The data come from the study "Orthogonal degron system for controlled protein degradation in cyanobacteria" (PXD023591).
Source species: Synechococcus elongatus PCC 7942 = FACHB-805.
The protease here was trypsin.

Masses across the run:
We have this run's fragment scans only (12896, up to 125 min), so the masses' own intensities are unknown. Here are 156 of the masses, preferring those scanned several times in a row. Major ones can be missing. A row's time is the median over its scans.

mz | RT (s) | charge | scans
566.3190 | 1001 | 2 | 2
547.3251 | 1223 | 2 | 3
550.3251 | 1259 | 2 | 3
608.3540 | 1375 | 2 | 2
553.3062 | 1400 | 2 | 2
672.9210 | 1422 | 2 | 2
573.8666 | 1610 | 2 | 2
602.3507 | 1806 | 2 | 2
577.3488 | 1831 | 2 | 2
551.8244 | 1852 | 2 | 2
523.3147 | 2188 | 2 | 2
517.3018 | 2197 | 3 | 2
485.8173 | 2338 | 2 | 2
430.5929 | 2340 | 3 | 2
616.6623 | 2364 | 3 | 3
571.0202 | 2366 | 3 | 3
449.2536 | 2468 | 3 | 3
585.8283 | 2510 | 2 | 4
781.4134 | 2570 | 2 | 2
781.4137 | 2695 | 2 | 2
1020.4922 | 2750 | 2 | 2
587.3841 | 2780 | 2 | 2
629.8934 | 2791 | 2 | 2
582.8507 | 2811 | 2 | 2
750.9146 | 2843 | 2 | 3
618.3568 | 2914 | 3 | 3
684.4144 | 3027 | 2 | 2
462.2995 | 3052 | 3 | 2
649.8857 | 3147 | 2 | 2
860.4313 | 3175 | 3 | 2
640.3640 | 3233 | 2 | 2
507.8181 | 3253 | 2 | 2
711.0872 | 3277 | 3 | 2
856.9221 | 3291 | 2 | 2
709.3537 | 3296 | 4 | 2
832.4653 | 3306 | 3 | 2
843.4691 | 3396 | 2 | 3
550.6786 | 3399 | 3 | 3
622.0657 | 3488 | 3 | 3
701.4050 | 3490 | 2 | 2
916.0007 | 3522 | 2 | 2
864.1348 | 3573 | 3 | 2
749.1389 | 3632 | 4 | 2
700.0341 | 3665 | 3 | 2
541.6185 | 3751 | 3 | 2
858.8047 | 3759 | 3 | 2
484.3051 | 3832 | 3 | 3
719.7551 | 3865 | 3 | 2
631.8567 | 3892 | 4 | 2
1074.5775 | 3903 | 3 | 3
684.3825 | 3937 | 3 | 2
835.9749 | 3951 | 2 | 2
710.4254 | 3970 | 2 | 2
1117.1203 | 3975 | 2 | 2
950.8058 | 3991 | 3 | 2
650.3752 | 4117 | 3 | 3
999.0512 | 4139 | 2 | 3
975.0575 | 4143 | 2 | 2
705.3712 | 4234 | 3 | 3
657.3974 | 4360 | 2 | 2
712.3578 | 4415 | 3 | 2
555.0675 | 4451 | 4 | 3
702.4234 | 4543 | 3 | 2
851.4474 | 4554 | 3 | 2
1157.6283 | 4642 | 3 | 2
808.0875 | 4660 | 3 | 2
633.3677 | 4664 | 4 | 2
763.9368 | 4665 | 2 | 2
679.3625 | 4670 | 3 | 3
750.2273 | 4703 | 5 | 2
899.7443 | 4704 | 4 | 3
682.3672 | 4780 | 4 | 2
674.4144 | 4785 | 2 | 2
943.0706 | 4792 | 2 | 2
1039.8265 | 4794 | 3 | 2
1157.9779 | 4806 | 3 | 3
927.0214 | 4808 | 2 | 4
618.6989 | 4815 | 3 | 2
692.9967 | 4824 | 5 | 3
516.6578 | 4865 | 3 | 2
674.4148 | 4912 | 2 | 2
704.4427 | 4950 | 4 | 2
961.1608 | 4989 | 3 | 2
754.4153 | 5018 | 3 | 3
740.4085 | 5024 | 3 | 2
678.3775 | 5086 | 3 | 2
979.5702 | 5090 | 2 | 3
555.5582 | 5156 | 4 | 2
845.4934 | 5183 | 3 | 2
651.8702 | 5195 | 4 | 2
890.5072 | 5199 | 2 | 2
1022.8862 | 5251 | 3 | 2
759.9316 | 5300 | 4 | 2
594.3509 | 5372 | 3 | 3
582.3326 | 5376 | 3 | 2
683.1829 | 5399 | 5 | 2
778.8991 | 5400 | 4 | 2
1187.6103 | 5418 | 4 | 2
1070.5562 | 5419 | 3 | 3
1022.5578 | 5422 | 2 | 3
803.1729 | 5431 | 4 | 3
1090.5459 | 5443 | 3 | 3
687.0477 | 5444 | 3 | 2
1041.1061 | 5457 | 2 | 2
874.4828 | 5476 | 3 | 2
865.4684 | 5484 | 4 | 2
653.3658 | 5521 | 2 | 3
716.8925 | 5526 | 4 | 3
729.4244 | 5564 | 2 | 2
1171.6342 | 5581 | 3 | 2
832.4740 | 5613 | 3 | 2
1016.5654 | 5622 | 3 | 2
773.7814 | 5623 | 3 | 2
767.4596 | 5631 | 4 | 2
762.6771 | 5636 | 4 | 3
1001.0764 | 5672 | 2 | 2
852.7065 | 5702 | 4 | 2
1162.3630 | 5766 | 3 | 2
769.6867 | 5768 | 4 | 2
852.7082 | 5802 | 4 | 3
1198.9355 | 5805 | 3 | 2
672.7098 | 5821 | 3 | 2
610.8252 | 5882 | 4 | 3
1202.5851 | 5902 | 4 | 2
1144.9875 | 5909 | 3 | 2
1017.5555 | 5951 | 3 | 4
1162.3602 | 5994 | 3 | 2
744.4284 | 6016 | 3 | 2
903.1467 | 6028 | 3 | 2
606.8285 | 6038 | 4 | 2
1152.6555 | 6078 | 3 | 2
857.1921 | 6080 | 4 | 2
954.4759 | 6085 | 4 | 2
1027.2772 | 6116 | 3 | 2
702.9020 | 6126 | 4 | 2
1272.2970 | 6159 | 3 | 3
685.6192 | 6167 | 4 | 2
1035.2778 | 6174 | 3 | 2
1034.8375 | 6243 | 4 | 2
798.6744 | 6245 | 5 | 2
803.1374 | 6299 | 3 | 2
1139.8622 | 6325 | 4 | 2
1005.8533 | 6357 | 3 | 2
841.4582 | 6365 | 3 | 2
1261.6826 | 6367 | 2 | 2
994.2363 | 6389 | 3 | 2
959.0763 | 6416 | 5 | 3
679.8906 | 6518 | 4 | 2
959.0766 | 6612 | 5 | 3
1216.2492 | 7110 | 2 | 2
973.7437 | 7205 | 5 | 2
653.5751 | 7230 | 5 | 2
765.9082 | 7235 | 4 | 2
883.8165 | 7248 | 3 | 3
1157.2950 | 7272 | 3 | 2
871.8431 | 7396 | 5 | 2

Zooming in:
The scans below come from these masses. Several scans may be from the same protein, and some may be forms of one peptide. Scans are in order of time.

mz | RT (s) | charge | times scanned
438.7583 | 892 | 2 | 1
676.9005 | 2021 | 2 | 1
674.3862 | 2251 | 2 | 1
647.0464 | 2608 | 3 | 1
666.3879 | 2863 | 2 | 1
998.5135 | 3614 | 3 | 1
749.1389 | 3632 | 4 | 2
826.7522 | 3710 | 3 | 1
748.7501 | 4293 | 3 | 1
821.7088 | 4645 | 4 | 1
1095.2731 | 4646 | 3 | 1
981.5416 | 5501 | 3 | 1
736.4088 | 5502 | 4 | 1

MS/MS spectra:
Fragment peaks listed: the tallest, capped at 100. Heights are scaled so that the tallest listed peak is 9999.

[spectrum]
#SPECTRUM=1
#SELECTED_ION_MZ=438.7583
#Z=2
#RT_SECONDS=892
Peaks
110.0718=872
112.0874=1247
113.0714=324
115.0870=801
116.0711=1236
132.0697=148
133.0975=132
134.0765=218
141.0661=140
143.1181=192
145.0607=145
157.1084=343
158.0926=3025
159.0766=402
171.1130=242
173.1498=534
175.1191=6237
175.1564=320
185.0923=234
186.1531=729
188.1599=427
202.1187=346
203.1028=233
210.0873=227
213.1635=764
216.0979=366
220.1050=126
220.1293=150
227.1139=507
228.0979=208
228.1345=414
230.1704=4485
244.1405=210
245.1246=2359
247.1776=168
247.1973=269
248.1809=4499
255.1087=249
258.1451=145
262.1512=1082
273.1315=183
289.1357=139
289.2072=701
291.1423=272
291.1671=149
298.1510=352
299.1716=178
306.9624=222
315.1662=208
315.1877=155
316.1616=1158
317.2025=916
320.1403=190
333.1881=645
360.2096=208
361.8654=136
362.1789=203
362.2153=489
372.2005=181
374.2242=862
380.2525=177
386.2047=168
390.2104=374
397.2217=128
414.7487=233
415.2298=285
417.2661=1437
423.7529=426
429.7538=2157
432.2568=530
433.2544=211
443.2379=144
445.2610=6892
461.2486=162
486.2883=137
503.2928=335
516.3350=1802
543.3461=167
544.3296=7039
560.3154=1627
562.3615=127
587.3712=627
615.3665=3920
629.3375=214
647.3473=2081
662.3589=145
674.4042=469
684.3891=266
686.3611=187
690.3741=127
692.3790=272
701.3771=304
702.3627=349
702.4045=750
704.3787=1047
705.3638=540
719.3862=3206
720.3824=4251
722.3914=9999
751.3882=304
What it could be:
1. (tmt)-SGAVASR: confident
Fragment annotation: immonium R-NH3 = 112.09 | AS-H2O internal = 141.07 | AV-CO internal = 143.12 | y1-H2O = 157.11 | y1-NH3 = 158.09 | AS internal = 159.08 | AV internal = 171.11 | y1 = 175.12 | GAV internal = 228.13 | tag ion = 230.17 | y2-H2O = 244.14 | y2-NH3 = 245.12 | VAS internal = 258.15 | y2 = 262.15 | a1 = 289.21 | GAVA internal = 299.17 | y3-NH3 = 316.16 | b1 = 317.20 | y3 = 333.19 | b2 = 374.22 | y4-NH3 = 415.23 | a3 = 417.27 | precursor-H2O++ = 429.75 | y4 = 432.26 | b3 = 445.26 | y5 = 503.29 | a4 = 516.34 | b4 = 544.33 | y6 = 560.32 | a5 = 587.37 | b5 = 615.37 | a6 = 674.40 | b6-H2O = 684.39 | b6 = 702.40

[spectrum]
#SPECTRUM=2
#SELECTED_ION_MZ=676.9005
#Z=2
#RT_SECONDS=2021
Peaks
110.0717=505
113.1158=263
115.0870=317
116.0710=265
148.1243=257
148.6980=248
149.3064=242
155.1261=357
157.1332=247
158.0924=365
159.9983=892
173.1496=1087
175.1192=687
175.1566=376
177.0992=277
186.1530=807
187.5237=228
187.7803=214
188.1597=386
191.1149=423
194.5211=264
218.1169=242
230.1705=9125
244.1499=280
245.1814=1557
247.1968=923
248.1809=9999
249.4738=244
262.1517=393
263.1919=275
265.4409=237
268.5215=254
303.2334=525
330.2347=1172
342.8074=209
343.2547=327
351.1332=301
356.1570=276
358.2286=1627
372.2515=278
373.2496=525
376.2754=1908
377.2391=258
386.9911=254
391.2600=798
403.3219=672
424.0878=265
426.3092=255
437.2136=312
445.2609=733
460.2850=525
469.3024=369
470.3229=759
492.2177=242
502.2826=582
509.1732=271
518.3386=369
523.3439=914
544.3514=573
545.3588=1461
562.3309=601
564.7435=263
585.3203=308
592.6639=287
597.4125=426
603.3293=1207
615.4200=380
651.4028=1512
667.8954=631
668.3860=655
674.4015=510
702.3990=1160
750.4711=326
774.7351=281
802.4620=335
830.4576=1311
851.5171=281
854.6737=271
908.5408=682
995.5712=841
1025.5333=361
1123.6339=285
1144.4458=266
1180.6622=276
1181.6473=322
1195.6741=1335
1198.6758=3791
What it could be:
1. (tmt)-QSGTVQFK(tmt): confident
Fragment annotation: tag ion = 230.17 | a1 = 330.23 | b1 = 358.23 | y1 = 376.28 | b2 = 445.26 | b3 = 502.28 | y2 = 523.34 | b4-H2O = 585.32 | b4 = 603.33 | y3 = 651.40 | precursor-H2O++ = 667.90 | precursor-NH3++ = 668.39 | a5 = 674.40 | b5 = 702.40 | y4 = 750.47 | a6 = 802.46 | b6 = 830.46 | y5 = 851.52 | y6 = 908.54 | y7 = 995.57

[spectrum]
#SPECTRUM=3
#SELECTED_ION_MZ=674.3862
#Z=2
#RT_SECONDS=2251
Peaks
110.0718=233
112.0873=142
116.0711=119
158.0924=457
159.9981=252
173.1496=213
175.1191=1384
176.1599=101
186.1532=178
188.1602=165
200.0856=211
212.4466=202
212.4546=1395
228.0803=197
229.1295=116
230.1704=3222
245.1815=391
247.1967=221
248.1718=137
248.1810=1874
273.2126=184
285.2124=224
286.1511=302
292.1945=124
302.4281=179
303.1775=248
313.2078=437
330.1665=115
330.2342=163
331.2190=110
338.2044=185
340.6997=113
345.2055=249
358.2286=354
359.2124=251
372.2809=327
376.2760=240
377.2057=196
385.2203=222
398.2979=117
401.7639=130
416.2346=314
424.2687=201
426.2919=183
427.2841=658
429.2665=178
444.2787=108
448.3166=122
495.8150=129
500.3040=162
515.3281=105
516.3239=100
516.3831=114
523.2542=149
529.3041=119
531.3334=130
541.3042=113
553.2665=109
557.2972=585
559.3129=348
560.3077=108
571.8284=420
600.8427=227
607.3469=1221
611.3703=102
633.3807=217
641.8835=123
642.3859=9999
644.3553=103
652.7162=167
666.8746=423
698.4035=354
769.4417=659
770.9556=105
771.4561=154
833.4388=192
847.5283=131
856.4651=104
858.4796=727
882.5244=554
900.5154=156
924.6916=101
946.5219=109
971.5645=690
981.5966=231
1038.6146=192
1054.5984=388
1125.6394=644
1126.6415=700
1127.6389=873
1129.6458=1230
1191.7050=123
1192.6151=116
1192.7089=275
What it could be:
1. (tmt)-M(ox)LGQSALVGAR: fairly confident
Fragment annotation: immonium R-NH3 = 112.09 | y1-NH3 = 158.09 | y1 = 175.12 | y2-NH3 = 229.13 | tag ion = 230.17 | y3-NH3 = 286.15 | y3 = 303.18 | b1 = 377.21 | y4-NH3 = 385.22 | b2-CH4SO = 426.29 | y5 = 515.33 | b3-H2O = 529.30 | b4-CH4SO = 611.37 | precursor-CH4SO++ = 642.39 | b5-CH4SO = 698.40 | b6-CH4SO = 769.44 | b6 = 833.44 | y9 = 858.48 | b7-CH4SO = 882.52 | b7 = 946.52 | y10 = 971.56 | b8-CH4SO = 981.60 | b9-CH4SO = 1038.61

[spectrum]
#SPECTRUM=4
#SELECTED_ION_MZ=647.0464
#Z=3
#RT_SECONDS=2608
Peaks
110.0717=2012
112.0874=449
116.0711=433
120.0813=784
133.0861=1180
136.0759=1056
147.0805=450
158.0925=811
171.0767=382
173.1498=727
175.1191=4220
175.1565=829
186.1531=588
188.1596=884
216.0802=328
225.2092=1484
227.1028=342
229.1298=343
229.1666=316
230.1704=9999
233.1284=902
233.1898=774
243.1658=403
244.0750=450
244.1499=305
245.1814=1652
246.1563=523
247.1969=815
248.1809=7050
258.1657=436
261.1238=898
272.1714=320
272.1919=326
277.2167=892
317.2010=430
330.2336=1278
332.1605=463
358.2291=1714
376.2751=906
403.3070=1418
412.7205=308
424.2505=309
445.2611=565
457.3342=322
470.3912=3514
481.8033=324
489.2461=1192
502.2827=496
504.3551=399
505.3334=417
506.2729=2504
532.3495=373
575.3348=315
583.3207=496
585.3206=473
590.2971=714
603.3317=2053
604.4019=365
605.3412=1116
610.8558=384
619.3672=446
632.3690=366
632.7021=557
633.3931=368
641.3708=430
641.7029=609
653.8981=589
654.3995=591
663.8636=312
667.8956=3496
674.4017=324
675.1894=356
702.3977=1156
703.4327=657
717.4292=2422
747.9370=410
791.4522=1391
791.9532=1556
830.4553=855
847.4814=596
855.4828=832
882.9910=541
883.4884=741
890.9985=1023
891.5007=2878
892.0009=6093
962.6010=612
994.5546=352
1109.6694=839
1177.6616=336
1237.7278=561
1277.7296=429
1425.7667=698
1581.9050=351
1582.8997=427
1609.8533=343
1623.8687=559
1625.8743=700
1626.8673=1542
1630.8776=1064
Against scan 2, the neutral mass is about 586.33 Da heavier. Recurring here: that scan's b1, b2, b3, b4, b5 and b6. Moved by the same mass: that scan's y1 to 962.60 (y6 here), y2 to 1109.67 (y7 here), y3 to 1237.73 (y8 here), y7 to 1581.91 (y12 here).
What it could be:
1. (tmt)-QSGTVQFK(tmt)VPYAR: confident
Fragment annotation: immonium R-NH3 = 112.09 | immonium F = 120.08 | immonium Y = 136.08 | y1-NH3 = 158.09 | y1 = 175.12 | y2-NH3 = 229.13 | tag ion = 230.17 | y2 = 246.16 | a1 = 330.23 | PYA internal = 332.16 | b1 = 358.23 | b2 = 445.26 | y6++ = 481.80 | y4-NH3 = 489.25 | b3 = 502.28 | y4 = 506.27 | a4 = 575.33 | b4-H2O = 585.32 | b4 = 603.33 | FK(tmt)V internal = 604.40 | y5 = 605.34 | y8-NH3++ = 610.86 | y8++ = 619.37 | QFK(tmt) internal = 633.39 | precursor-NH3+++ = 641.37 | precursor-NH3+++ isotope = 641.70 | b8++ = 667.90 | a5 = 674.40 | b5 = 702.40 | b9++ = 717.43 | y11++ = 747.94 | y12++ = 791.45 | y12++ isotope = 791.95 | b6 = 830.46 | b11++ = 847.48 | y6 = 962.60 | y7 = 1109.67 | y8 = 1237.73 | y12 = 1581.91 | y12 isotope = 1582.90

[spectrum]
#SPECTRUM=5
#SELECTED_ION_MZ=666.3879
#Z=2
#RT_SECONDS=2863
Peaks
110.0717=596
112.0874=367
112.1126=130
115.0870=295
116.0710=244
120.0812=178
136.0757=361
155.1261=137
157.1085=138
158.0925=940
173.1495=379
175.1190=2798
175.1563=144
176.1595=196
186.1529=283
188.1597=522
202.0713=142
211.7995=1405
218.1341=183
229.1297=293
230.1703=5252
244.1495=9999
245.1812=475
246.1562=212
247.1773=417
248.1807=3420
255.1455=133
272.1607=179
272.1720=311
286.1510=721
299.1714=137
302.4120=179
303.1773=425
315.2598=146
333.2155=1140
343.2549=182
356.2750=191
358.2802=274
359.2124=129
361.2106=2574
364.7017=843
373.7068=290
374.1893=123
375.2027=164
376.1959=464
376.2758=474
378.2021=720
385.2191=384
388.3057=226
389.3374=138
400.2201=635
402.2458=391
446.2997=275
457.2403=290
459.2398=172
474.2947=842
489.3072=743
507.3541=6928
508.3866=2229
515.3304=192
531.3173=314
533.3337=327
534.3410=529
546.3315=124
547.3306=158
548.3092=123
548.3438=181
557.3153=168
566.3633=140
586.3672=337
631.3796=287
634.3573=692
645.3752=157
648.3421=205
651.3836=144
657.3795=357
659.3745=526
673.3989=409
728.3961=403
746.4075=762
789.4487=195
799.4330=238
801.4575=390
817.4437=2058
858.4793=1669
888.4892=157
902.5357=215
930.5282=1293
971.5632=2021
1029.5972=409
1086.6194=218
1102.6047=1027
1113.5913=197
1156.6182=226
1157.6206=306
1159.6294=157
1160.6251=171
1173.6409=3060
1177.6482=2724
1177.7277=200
Compared with scan 3, the neutral mass is about 16.00 Da lighter. Recurring here: scan 3's y1, y3, y5, y9 and y10. Moved by the same mass: scan 3's b1 to 361.21, b6 to 817.44, b7 to 930.53.
What it could be:
1. (tmt)-MLGQSALVGAR: confident
Fragment annotation: immonium R-NH3 = 112.09 | y1-H2O = 157.11 | y1-NH3 = 158.09 | y1 = 175.12 | y2-NH3 = 229.13 | tag ion = 230.17 | y2 = 246.16 | SAL internal = 272.16 | y3-NH3 = 286.15 | LGQ internal = 299.17 | y3 = 303.18 | a1 = 333.22 | b1 = 361.21 | y4-NH3 = 385.22 | QSAL internal = 400.22 | y4 = 402.25 | a2 = 446.30 | b2 = 474.29 | y5 = 515.33 | b3 = 531.32 | y6 = 586.37 | a4 = 631.38 | precursor-H2O++ = 657.38 | b4 = 659.37 | y7 = 673.40 | b5-H2O = 728.40 | b5 = 746.41 | a6 = 789.45 | b6-H2O = 799.43 | y8 = 801.46 | b6 = 817.44 | y9 = 858.48 | a7 = 902.54 | b7 = 930.53 | y10 = 971.56 | b8 = 1029.60 | b9 = 1086.62

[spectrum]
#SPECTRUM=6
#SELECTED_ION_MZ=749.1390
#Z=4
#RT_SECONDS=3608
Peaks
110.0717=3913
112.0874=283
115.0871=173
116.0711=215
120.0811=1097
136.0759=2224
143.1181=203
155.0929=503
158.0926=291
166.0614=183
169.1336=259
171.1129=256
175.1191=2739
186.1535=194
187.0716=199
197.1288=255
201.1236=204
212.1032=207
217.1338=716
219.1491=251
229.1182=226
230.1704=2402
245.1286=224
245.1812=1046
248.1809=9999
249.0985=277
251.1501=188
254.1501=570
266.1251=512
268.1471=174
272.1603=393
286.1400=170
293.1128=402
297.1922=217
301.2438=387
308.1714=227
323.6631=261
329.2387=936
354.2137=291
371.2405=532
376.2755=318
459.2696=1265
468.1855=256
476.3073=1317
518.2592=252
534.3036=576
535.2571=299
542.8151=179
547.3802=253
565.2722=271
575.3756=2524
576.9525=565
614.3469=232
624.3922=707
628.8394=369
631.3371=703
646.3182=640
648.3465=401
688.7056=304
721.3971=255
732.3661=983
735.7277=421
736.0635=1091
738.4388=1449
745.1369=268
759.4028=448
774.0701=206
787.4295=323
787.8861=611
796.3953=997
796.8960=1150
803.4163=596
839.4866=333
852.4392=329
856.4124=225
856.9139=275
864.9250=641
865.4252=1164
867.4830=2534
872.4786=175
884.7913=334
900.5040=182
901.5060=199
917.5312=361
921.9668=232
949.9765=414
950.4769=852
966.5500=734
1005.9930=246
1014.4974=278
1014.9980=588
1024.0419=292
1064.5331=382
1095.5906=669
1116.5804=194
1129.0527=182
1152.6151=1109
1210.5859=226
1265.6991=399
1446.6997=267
What it could be:
1. (tmt)-VFVYEVEGLHQSDQTDLNRYPVR: confident
Fragment annotation: immonium H = 110.07 | immonium R-NH3 = 112.09 | immonium F = 120.08 | immonium Y = 136.08 | GL-CO internal = 143.12 | y1-NH3 = 158.09 | PV-CO internal = 169.13 | GL internal = 171.11 | y1 = 175.12 | EG internal = 187.07 | PV internal = 197.13 | EV-CO internal = 201.12 | EV internal = 229.12 | tag ion = 230.17 | LH internal = 251.15 | HQ internal = 266.13 | VEG internal = 286.14 | YE internal = 293.11 | a1 = 301.24 | GLH internal = 308.17 | b1 = 329.24 | y3-NH3 = 354.21 | y3 = 371.24 | y7++ = 459.27 | HQSD internal = 468.19 | b2 = 476.31 | y4 = 534.30 | a3 = 547.38 | b3 = 575.38 | y14+++ = 576.95 | y10++ = 631.34 | y12++ = 732.37 | b4 = 738.44 | y13-NH3++ = 787.89 | y13++ = 796.40 | y13++ isotope = 796.90 | a5 = 839.49 | y14-NH3++ = 856.41 | y14-NH3++ isotope = 856.91 | y14++ = 864.93 | y14++ isotope = 865.43 | b5 = 867.48 | y7-NH3 = 900.50 | y7-NH3 isotope = 901.51 | y7 = 917.53 | b14-H2O++ = 921.97 | y16++ = 949.98 | y16++ isotope = 950.48 | b6 = 966.55 | y17-NH3++ = 1005.99 | y17++ = 1014.50 | y17++ isotope = 1015.00 | b7 = 1095.59 | y9-NH3 = 1116.58 | b8 = 1152.62 | b9 = 1265.70 | y12-NH3 = 1446.70

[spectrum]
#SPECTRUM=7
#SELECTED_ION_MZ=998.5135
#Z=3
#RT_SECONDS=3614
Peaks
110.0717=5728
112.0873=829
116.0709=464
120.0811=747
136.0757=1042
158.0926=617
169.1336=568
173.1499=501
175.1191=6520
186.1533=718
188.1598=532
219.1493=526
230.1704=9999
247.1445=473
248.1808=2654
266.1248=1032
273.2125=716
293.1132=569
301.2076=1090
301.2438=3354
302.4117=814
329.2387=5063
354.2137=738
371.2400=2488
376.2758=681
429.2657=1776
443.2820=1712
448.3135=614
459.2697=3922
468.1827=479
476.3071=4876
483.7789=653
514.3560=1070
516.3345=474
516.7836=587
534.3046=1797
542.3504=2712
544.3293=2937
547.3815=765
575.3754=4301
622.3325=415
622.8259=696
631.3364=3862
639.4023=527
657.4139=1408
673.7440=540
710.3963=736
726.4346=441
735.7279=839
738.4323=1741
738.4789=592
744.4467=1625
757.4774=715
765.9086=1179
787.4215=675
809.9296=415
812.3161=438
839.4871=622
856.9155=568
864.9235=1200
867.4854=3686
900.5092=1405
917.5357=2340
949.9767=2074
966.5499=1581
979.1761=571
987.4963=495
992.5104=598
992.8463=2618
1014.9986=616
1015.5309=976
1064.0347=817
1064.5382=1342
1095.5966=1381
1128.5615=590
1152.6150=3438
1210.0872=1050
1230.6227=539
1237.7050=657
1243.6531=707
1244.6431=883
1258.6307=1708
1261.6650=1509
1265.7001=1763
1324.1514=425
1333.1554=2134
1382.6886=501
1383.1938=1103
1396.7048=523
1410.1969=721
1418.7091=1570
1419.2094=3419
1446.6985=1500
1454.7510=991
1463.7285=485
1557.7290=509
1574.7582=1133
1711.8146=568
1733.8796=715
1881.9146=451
The same neutral mass as scan 6, at another charge and at about the same time. Recurring here: scan 6's y1, y3, y4, y7, y7++, y10++, y14++ and y16++.
What it could be:
1. (tmt)-VFVYEVEGLHQSDQTDLNRYPVR: confident
Fragment annotation: immonium H = 110.07 | immonium R-NH3 = 112.09 | immonium F = 120.08 | immonium Y = 136.08 | y1-NH3 = 158.09 | y1 = 175.12 | FV-CO internal = 219.15 | tag ion = 230.17 | FV internal = 247.14 | HQ internal = 266.12 | YE internal = 293.11 | a1 = 301.24 | b1 = 329.24 | y3-NH3 = 354.21 | y3 = 371.24 | a2 = 448.31 | y7++ = 459.27 | HQSD internal = 468.18 | b2 = 476.31 | y8++ = 516.78 | y4 = 534.30 | a3 = 547.38 | b3 = 575.38 | y10-H2O++ = 622.33 | y10-NH3++ = 622.83 | y10++ = 631.34 | b4 = 738.43 | b11++ = 765.91 | y6-NH3 = 787.42 | a5 = 839.49 | y14++ = 864.92 | b5 = 867.49 | y7-NH3 = 900.51 | y7 = 917.54 | y16++ = 949.98 | b6 = 966.55 | precursor-H2O+++ = 992.51 | precursor-NH3+++ = 992.85 | y8-NH3 = 1015.53 | y18++ = 1064.03 | y18++ isotope = 1064.54 | b7 = 1095.60 | y19++ = 1128.56 | b8 = 1152.62 | y20++ = 1210.09 | b19++ = 1230.62 | a9 = 1237.71 | y10-H2O = 1243.65 | y10-NH3 = 1244.64 | y10 = 1261.67 | b9 = 1265.70 | y22-H2O++ = 1324.15 | y22++ = 1333.16 | y12-NH3 = 1446.70 | y12 = 1463.73 | y13-NH3 = 1574.76 | y14-NH3 = 1711.81 | y16-NH3 = 1881.91

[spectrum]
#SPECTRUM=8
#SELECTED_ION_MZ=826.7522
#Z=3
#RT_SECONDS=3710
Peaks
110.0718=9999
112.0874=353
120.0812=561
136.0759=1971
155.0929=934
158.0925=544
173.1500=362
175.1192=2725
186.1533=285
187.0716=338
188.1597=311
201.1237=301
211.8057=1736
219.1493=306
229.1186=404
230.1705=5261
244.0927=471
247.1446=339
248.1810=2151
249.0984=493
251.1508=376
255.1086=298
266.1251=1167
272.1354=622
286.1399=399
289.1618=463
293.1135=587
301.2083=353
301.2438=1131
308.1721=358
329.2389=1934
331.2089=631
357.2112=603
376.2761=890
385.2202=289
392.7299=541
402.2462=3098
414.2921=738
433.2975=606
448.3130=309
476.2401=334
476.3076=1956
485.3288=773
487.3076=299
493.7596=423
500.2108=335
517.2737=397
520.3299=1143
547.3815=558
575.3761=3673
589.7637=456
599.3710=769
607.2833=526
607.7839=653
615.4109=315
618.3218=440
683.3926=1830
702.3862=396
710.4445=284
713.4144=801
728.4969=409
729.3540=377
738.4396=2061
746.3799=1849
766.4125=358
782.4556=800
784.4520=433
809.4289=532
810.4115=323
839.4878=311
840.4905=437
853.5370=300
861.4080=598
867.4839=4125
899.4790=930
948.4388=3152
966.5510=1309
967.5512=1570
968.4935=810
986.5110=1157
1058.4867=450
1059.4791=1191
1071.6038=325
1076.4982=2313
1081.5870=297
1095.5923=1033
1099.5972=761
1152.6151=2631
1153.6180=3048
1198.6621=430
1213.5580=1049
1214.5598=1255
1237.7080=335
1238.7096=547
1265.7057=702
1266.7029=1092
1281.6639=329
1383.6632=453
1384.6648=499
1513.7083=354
Compared with scan 7, the neutral mass is about 515.28 Da lighter. The peaks in common include scan 7's b3, b4, b5, b6, b7, b8, b9 and y1. Moved by the same mass, divided by the ion's charge: that scan's y7 to 402.25 (y3 here), y10 to 746.38 (y6 here), y12 to 948.44 (y8 here), y14++ to 607.28 (y10++ here).
What it could be:
1. (tmt)-VFVYEVEGLHQSDQTDLNR: confident
Fragment annotation: immonium H = 110.07 | immonium R-NH3 = 112.09 | immonium F = 120.08 | immonium Y = 136.08 | y1-NH3 = 158.09 | y1 = 175.12 | EG internal = 187.07 | EV-CO internal = 201.12 | FV-CO internal = 219.15 | EV internal = 229.12 | tag ion = 230.17 | DQ internal = 244.09 | FV internal = 247.14 | LH internal = 251.15 | HQ internal = 266.13 | y2-NH3 = 272.14 | VEG internal = 286.14 | y2 = 289.16 | YE internal = 293.11 | a1 = 301.24 | GLH internal = 308.17 | b1 = 329.24 | y3-NH3 = 385.22 | y3 = 402.25 | a2 = 448.31 | b2 = 476.31 | y4 = 517.27 | a3 = 547.38 | b3 = 575.38 | y10++ = 607.28 | y10++ isotope = 607.78 | y5 = 618.32 | a4 = 710.44 | y6-NH3 = 729.35 | b4 = 738.44 | y6 = 746.38 | b12++ = 809.43 | a5 = 839.49 | y7 = 861.41 | b5 = 867.48 | y8 = 948.44 | b6 = 966.55 | b6 isotope = 967.55 | y9-H2O = 1058.49 | y9-NH3 = 1059.48 | y9 = 1076.50 | b7 = 1095.59 | b8 = 1152.62 | b8 isotope = 1153.62 | y10 = 1213.56 | y10 isotope = 1214.56 | a9 = 1237.71 | b9 = 1265.71 | b9 isotope = 1266.70 | y12 = 1383.66 | y12 isotope = 1384.66

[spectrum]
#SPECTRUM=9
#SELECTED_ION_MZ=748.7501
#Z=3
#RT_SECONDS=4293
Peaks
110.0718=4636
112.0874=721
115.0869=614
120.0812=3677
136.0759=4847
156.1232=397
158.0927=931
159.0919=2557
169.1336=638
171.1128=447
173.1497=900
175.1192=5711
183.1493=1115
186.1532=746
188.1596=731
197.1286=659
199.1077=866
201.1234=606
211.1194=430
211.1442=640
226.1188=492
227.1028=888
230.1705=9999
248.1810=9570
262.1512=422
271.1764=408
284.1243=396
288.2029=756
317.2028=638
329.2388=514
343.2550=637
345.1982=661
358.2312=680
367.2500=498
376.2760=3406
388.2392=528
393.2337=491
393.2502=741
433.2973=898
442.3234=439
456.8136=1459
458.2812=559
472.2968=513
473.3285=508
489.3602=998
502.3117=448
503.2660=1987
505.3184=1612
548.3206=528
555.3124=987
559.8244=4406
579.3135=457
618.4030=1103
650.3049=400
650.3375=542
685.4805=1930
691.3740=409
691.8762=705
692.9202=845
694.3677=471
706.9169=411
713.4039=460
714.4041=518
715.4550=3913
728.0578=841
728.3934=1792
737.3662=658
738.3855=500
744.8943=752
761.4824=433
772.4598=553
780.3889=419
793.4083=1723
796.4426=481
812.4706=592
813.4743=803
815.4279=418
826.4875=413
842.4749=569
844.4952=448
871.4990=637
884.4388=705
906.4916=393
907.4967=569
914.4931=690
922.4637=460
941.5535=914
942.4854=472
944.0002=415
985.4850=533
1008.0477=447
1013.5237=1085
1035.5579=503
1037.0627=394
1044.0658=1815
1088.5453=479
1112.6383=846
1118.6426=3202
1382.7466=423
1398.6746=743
What it could be:
1. (tmt)-SADFSFTFAEARPVLK(tmt): confident
Fragment annotation: immonium R-NH3 = 112.09 | immonium F = 120.08 | tag ion = 230.17 | b1 = 317.20 | y1 = 376.28 | b2 = 388.24 | y6++ = 456.81 | y2 = 489.36 | b3 = 503.27 | b4 = 650.34 | y4 = 685.48 | b5 = 737.37 | b12++ = 780.39 | y13++ = 871.50 | b6 = 884.44 | b7 = 985.49

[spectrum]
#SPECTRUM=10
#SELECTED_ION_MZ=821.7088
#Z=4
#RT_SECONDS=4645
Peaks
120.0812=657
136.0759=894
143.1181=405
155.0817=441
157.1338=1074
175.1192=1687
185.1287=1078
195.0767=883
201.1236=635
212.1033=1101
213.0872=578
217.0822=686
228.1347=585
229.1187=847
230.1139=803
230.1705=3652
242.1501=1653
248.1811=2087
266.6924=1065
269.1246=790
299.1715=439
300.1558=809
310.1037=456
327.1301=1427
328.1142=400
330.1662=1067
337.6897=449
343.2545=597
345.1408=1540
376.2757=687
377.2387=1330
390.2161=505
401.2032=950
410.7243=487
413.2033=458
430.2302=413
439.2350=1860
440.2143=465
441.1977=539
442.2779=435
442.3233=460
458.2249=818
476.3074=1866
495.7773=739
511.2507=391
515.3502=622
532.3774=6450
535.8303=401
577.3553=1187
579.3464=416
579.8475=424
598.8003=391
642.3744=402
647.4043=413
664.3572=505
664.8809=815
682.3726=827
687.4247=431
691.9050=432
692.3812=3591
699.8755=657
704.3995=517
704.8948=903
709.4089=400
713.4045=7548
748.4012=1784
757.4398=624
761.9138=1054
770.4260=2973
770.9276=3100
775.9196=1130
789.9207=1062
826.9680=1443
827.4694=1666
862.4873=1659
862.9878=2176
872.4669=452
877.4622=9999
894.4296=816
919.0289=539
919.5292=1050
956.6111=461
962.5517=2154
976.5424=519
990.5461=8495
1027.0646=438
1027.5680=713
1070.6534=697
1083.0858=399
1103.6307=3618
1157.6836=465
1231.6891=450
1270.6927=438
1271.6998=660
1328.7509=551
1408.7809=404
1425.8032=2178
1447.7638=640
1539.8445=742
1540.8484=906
What it could be:
1. (tmt)-FVTDQGLIQTDIAINPGNSGGPVLDK(tmt)R: confident
Fragment annotation: immonium F = 120.08 | PG internal = 155.08 | IA-CO internal = 157.13 | y1 = 175.12 | IA internal = 185.13 | VT internal = 201.12 | NP internal = 212.10 | TD internal = 217.08 | IN internal = 228.13 | DI internal = 229.12 | QT internal = 230.11 | tag ion = 230.17 | IQ internal = 242.15 | y2++ = 266.69 | NPG internal = 269.12 | QGL internal = 299.17 | DIA internal = 300.16 | TDQ-H2O internal = 327.13 | TDI internal = 330.17 | TDQ internal = 345.14 | b1 = 377.24 | TDIA internal = 401.20 | IQTD internal = 458.22 | b2 = 476.31 | y2-NH3 = 515.35 | y2 = 532.38 | y8++ = 535.83 | b3 = 577.36 | y9++ = 579.35 | y9++ isotope = 579.85 | y3 = 647.40 | y11++ = 664.88 | b4 = 692.38 | y12-H2O++ = 704.40 | y12-NH3++ = 704.89 | y12++ = 713.40 | y13-NH3++ = 761.91 | y13++ = 770.43 | y13++ isotope = 770.93 | y14++ = 826.97 | y14++ isotope = 827.47 | y15++ = 862.49 | y15++ isotope = 862.99 | b6 = 877.46 | y16++ = 919.03 | y16++ isotope = 919.53 | y6 = 956.61 | a7 = 962.55 | y17++ = 976.54 | b7 = 990.55 | y18++ = 1027.06 | y18++ isotope = 1027.57 | y8 = 1070.65 | b8 = 1103.63 | y9 = 1157.68 | b9 = 1231.69 | y11 = 1328.75 | y12-NH3 = 1408.78 | y12 = 1425.80 | b11 = 1447.76 | y13 = 1539.84 | y13 isotope = 1540.85

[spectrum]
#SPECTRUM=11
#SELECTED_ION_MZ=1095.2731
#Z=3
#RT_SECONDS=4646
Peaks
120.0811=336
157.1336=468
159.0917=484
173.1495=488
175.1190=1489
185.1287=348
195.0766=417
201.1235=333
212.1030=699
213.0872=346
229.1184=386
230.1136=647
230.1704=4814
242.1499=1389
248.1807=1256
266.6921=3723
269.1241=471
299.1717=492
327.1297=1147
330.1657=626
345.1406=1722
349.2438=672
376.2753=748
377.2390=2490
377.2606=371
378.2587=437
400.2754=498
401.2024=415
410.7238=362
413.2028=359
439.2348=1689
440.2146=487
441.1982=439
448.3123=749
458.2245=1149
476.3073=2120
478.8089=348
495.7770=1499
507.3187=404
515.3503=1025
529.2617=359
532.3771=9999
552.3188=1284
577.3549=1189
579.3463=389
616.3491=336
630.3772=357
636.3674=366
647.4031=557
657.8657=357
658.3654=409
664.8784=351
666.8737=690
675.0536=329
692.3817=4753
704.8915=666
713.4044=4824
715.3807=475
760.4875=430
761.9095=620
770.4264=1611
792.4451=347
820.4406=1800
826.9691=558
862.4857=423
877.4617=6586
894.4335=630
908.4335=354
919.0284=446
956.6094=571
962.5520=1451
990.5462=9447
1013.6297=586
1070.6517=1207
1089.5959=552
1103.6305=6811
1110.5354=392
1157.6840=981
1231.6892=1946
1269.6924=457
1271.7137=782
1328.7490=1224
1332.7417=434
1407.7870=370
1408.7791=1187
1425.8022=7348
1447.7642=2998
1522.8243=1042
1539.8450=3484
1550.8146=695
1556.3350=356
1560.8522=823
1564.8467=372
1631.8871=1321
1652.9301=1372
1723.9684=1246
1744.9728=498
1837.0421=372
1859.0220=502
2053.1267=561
Same neutral mass as scan 10, in a different charge state and at about the same time. Recurring here: scan 10's y11++, y12, y12++, y13, y13++, y14++, y15++ and y16++.
What it could be:
1. (tmt)-FVTDQGLIQTDIAINPGNSGGPVLDK(tmt)R: confident
Fragment annotation: immonium F = 120.08 | IA-CO internal = 157.13 | y1 = 175.12 | IA internal = 185.13 | VT internal = 201.12 | NP internal = 212.10 | DI internal = 229.12 | QT internal = 230.11 | tag ion = 230.17 | IQ internal = 242.15 | y2++ = 266.69 | NPG internal = 269.12 | QGL internal = 299.17 | TDQ-H2O internal = 327.13 | TDI internal = 330.17 | TDQ internal = 345.14 | a1 = 349.24 | b1 = 377.24 | TDIA internal = 401.20 | a2 = 448.31 | IQTD internal = 458.22 | b2 = 476.31 | y6++ = 478.81 | y7++ = 507.32 | y2-NH3 = 515.35 | y2 = 532.38 | b3 = 577.35 | y9++ = 579.35 | y3-NH3 = 630.38 | y10++ = 636.37 | y3 = 647.40 | y11++ = 664.88 | b4 = 692.38 | y12-NH3++ = 704.89 | y12++ = 713.40 | y4 = 760.49 | y13-NH3++ = 761.91 | y13++ = 770.43 | a5 = 792.45 | b5 = 820.44 | y14++ = 826.97 | y15++ = 862.49 | b6 = 877.46 | y16++ = 919.03 | y6 = 956.61 | a7 = 962.55 | b7 = 990.55 | y7 = 1013.63 | y8 = 1070.65 | precursor-NH3+++ = 1089.60 | b8 = 1103.63 | y9 = 1157.68 | b9 = 1231.69 | y11 = 1328.75 | b10 = 1332.74 | y12-H2O = 1407.79 | y12-NH3 = 1408.78 | y12 = 1425.80 | b11 = 1447.76 | y13-NH3 = 1522.82 | y13 = 1539.85 | b12 = 1560.85 | b13 = 1631.89 | y14 = 1652.93 | y15 = 1723.97 | b14 = 1744.97 | y16 = 1837.04 | b15 = 1859.02 | y18 = 2053.13

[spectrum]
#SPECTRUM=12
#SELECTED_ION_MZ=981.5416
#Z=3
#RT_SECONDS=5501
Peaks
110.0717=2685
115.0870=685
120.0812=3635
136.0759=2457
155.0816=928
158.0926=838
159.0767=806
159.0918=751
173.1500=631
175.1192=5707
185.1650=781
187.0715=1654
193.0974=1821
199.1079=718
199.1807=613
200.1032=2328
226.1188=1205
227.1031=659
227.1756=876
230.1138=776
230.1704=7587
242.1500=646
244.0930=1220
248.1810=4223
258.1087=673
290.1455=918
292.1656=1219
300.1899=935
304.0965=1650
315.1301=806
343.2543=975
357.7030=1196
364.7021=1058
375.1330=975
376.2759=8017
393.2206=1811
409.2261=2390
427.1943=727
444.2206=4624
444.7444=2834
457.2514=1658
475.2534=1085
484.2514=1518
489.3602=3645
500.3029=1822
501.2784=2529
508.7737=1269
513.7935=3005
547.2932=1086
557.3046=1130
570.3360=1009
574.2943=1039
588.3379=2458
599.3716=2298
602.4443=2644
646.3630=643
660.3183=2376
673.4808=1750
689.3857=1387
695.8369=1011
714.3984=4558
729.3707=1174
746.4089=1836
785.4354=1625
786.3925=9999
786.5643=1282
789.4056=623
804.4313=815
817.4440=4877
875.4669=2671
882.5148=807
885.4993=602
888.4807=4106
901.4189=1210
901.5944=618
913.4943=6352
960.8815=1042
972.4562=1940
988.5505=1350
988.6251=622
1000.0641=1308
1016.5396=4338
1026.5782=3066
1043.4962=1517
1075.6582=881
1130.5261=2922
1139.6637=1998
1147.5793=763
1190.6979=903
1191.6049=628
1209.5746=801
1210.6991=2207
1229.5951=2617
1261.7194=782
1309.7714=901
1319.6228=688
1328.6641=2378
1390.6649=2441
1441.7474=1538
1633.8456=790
What it could be:
1. (tmt)-GNVVDAQLLAVGEGEADSSDLALIK(tmt): confident
Fragment annotation: tag ion = 230.17 | GEG internal = 244.09 | GEA internal = 258.11 | DAQ internal = 315.13 | y1 = 376.28 | y2 = 489.36 | b3 = 500.30 | b4 = 599.37 | y3 = 602.44 | y4 = 673.48 | b5 = 714.40 | b6 = 785.44 | y5 = 786.56 | a7 = 885.50 | y6 = 901.59 | b7 = 913.49 | y7 = 988.63 | b8 = 1026.58 | y8 = 1075.66 | b9 = 1139.66 | b10 = 1210.70 | y10 = 1261.72 | b11 = 1309.77 | y14 = 1633.85

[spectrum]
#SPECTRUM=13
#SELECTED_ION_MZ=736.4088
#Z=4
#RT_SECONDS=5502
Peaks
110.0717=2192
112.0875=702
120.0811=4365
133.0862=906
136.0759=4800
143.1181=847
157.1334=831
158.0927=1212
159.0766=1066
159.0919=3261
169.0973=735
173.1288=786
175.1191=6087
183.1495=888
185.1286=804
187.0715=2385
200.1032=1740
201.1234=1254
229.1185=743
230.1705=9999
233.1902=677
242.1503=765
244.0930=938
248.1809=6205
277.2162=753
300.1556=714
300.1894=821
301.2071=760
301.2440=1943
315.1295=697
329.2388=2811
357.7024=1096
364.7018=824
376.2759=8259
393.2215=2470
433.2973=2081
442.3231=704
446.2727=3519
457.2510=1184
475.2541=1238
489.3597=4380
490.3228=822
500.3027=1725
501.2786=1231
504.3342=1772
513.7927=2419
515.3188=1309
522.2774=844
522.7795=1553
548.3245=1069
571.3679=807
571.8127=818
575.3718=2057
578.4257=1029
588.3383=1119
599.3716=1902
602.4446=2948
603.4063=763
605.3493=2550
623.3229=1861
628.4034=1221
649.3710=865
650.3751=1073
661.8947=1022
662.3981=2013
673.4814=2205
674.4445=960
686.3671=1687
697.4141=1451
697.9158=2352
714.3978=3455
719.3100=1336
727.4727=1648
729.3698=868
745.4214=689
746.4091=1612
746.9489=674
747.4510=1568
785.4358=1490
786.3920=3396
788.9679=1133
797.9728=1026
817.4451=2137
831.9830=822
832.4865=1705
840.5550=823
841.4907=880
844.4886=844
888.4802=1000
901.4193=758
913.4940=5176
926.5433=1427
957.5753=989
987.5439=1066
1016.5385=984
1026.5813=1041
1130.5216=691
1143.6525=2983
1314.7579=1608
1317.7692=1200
The same neutral mass as scan 12, at another charge and at about the same time. Recurring here: that scan's b5, b6, b7, b8, y1, y2, y3 and y4.
What it could be:
1. (tmt)-GNVVDAQLLAVGEGEADSSDLALIK(tmt): fairly confident
Fragment annotation: tag ion = 230.17 | y1 = 376.28 | y2 = 489.36 | b3 = 500.30 | b4 = 599.37 | y3 = 602.44 | y4 = 673.48 | b5 = 714.40 | b6 = 785.44 | b7 = 913.49 | b8 = 1026.58
Another precursor seems to contribute: (tmt)-VWLVLADASLR [z=2] - y1 = 175.12 | y4 = 446.27 | b2 = 515.32 | b3 = 628.40 | b4 = 727.47 | y7 = 745.42 | b5 = 840.56 | y8 = 844.49 | y9 = 957.58 | y10 = 1143.65

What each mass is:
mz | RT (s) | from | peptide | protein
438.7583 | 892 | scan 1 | (tmt)-SGAVASR | Phycocyanin linker protein 9K (Q31PD8)
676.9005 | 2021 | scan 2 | (tmt)-QSGTVQFK(tmt) | Phycocyanin linker protein 9K (Q31PD8)
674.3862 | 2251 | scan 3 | (tmt)-M(ox)LGQSALVGAR | Phycocyanin linker protein 9K (Q31PD8)
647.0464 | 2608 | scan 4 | (tmt)-QSGTVQFK(tmt)VPYAR | Phycocyanin linker protein 9K (Q31PD8)
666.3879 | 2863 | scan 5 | (tmt)-MLGQSALVGAR | Phycocyanin linker protein 9K (Q31PD8)
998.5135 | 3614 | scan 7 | (tmt)-VFVYEVEGLHQSDQTDLNRYPVR | Phycocyanin linker protein 9K (Q31PD8)
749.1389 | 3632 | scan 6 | (tmt)-VFVYEVEGLHQSDQTDLNRYPVR | Phycocyanin linker protein 9K (Q31PD8)
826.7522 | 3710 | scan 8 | (tmt)-VFVYEVEGLHQSDQTDLNR | Phycocyanin linker protein 9K (Q31PD8)
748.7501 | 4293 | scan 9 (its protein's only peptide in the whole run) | (tmt)-SADFSFTFAEARPVLK(tmt) | Cytochrome c domain-containing protein (Q31KK2) (rests on one peptide)
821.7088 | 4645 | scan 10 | (tmt)-FVTDQGLIQTDIAINPGNSGGPVLDK(tmt)R | Protease (Q31R06)
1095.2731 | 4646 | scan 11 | (tmt)-FVTDQGLIQTDIAINPGNSGGPVLDK(tmt)R | Protease (Q31R06)
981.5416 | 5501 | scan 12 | (tmt)-GNVVDAQLLAVGEGEADSSDLALIK(tmt) | Protease (Q31R06)
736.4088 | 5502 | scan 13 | (tmt)-GNVVDAQLLAVGEGEADSSDLALIK(tmt) | Protease (Q31R06)

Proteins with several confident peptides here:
- Scans 1, 2, 3, 4, 5, 6, 7 and 8: 6 peptides of Phycocyanin linker protein 9K (Synpcc7942_1051, Q31PD8). These scans cover residues 1-54 of its 81 residues.
- Scans 10, 11, 12 and 13: 2 peptides of Protease (Synpcc7942_0481, Q31R06). These scans cover residues 100-124 and 166-192 of its 371 residues.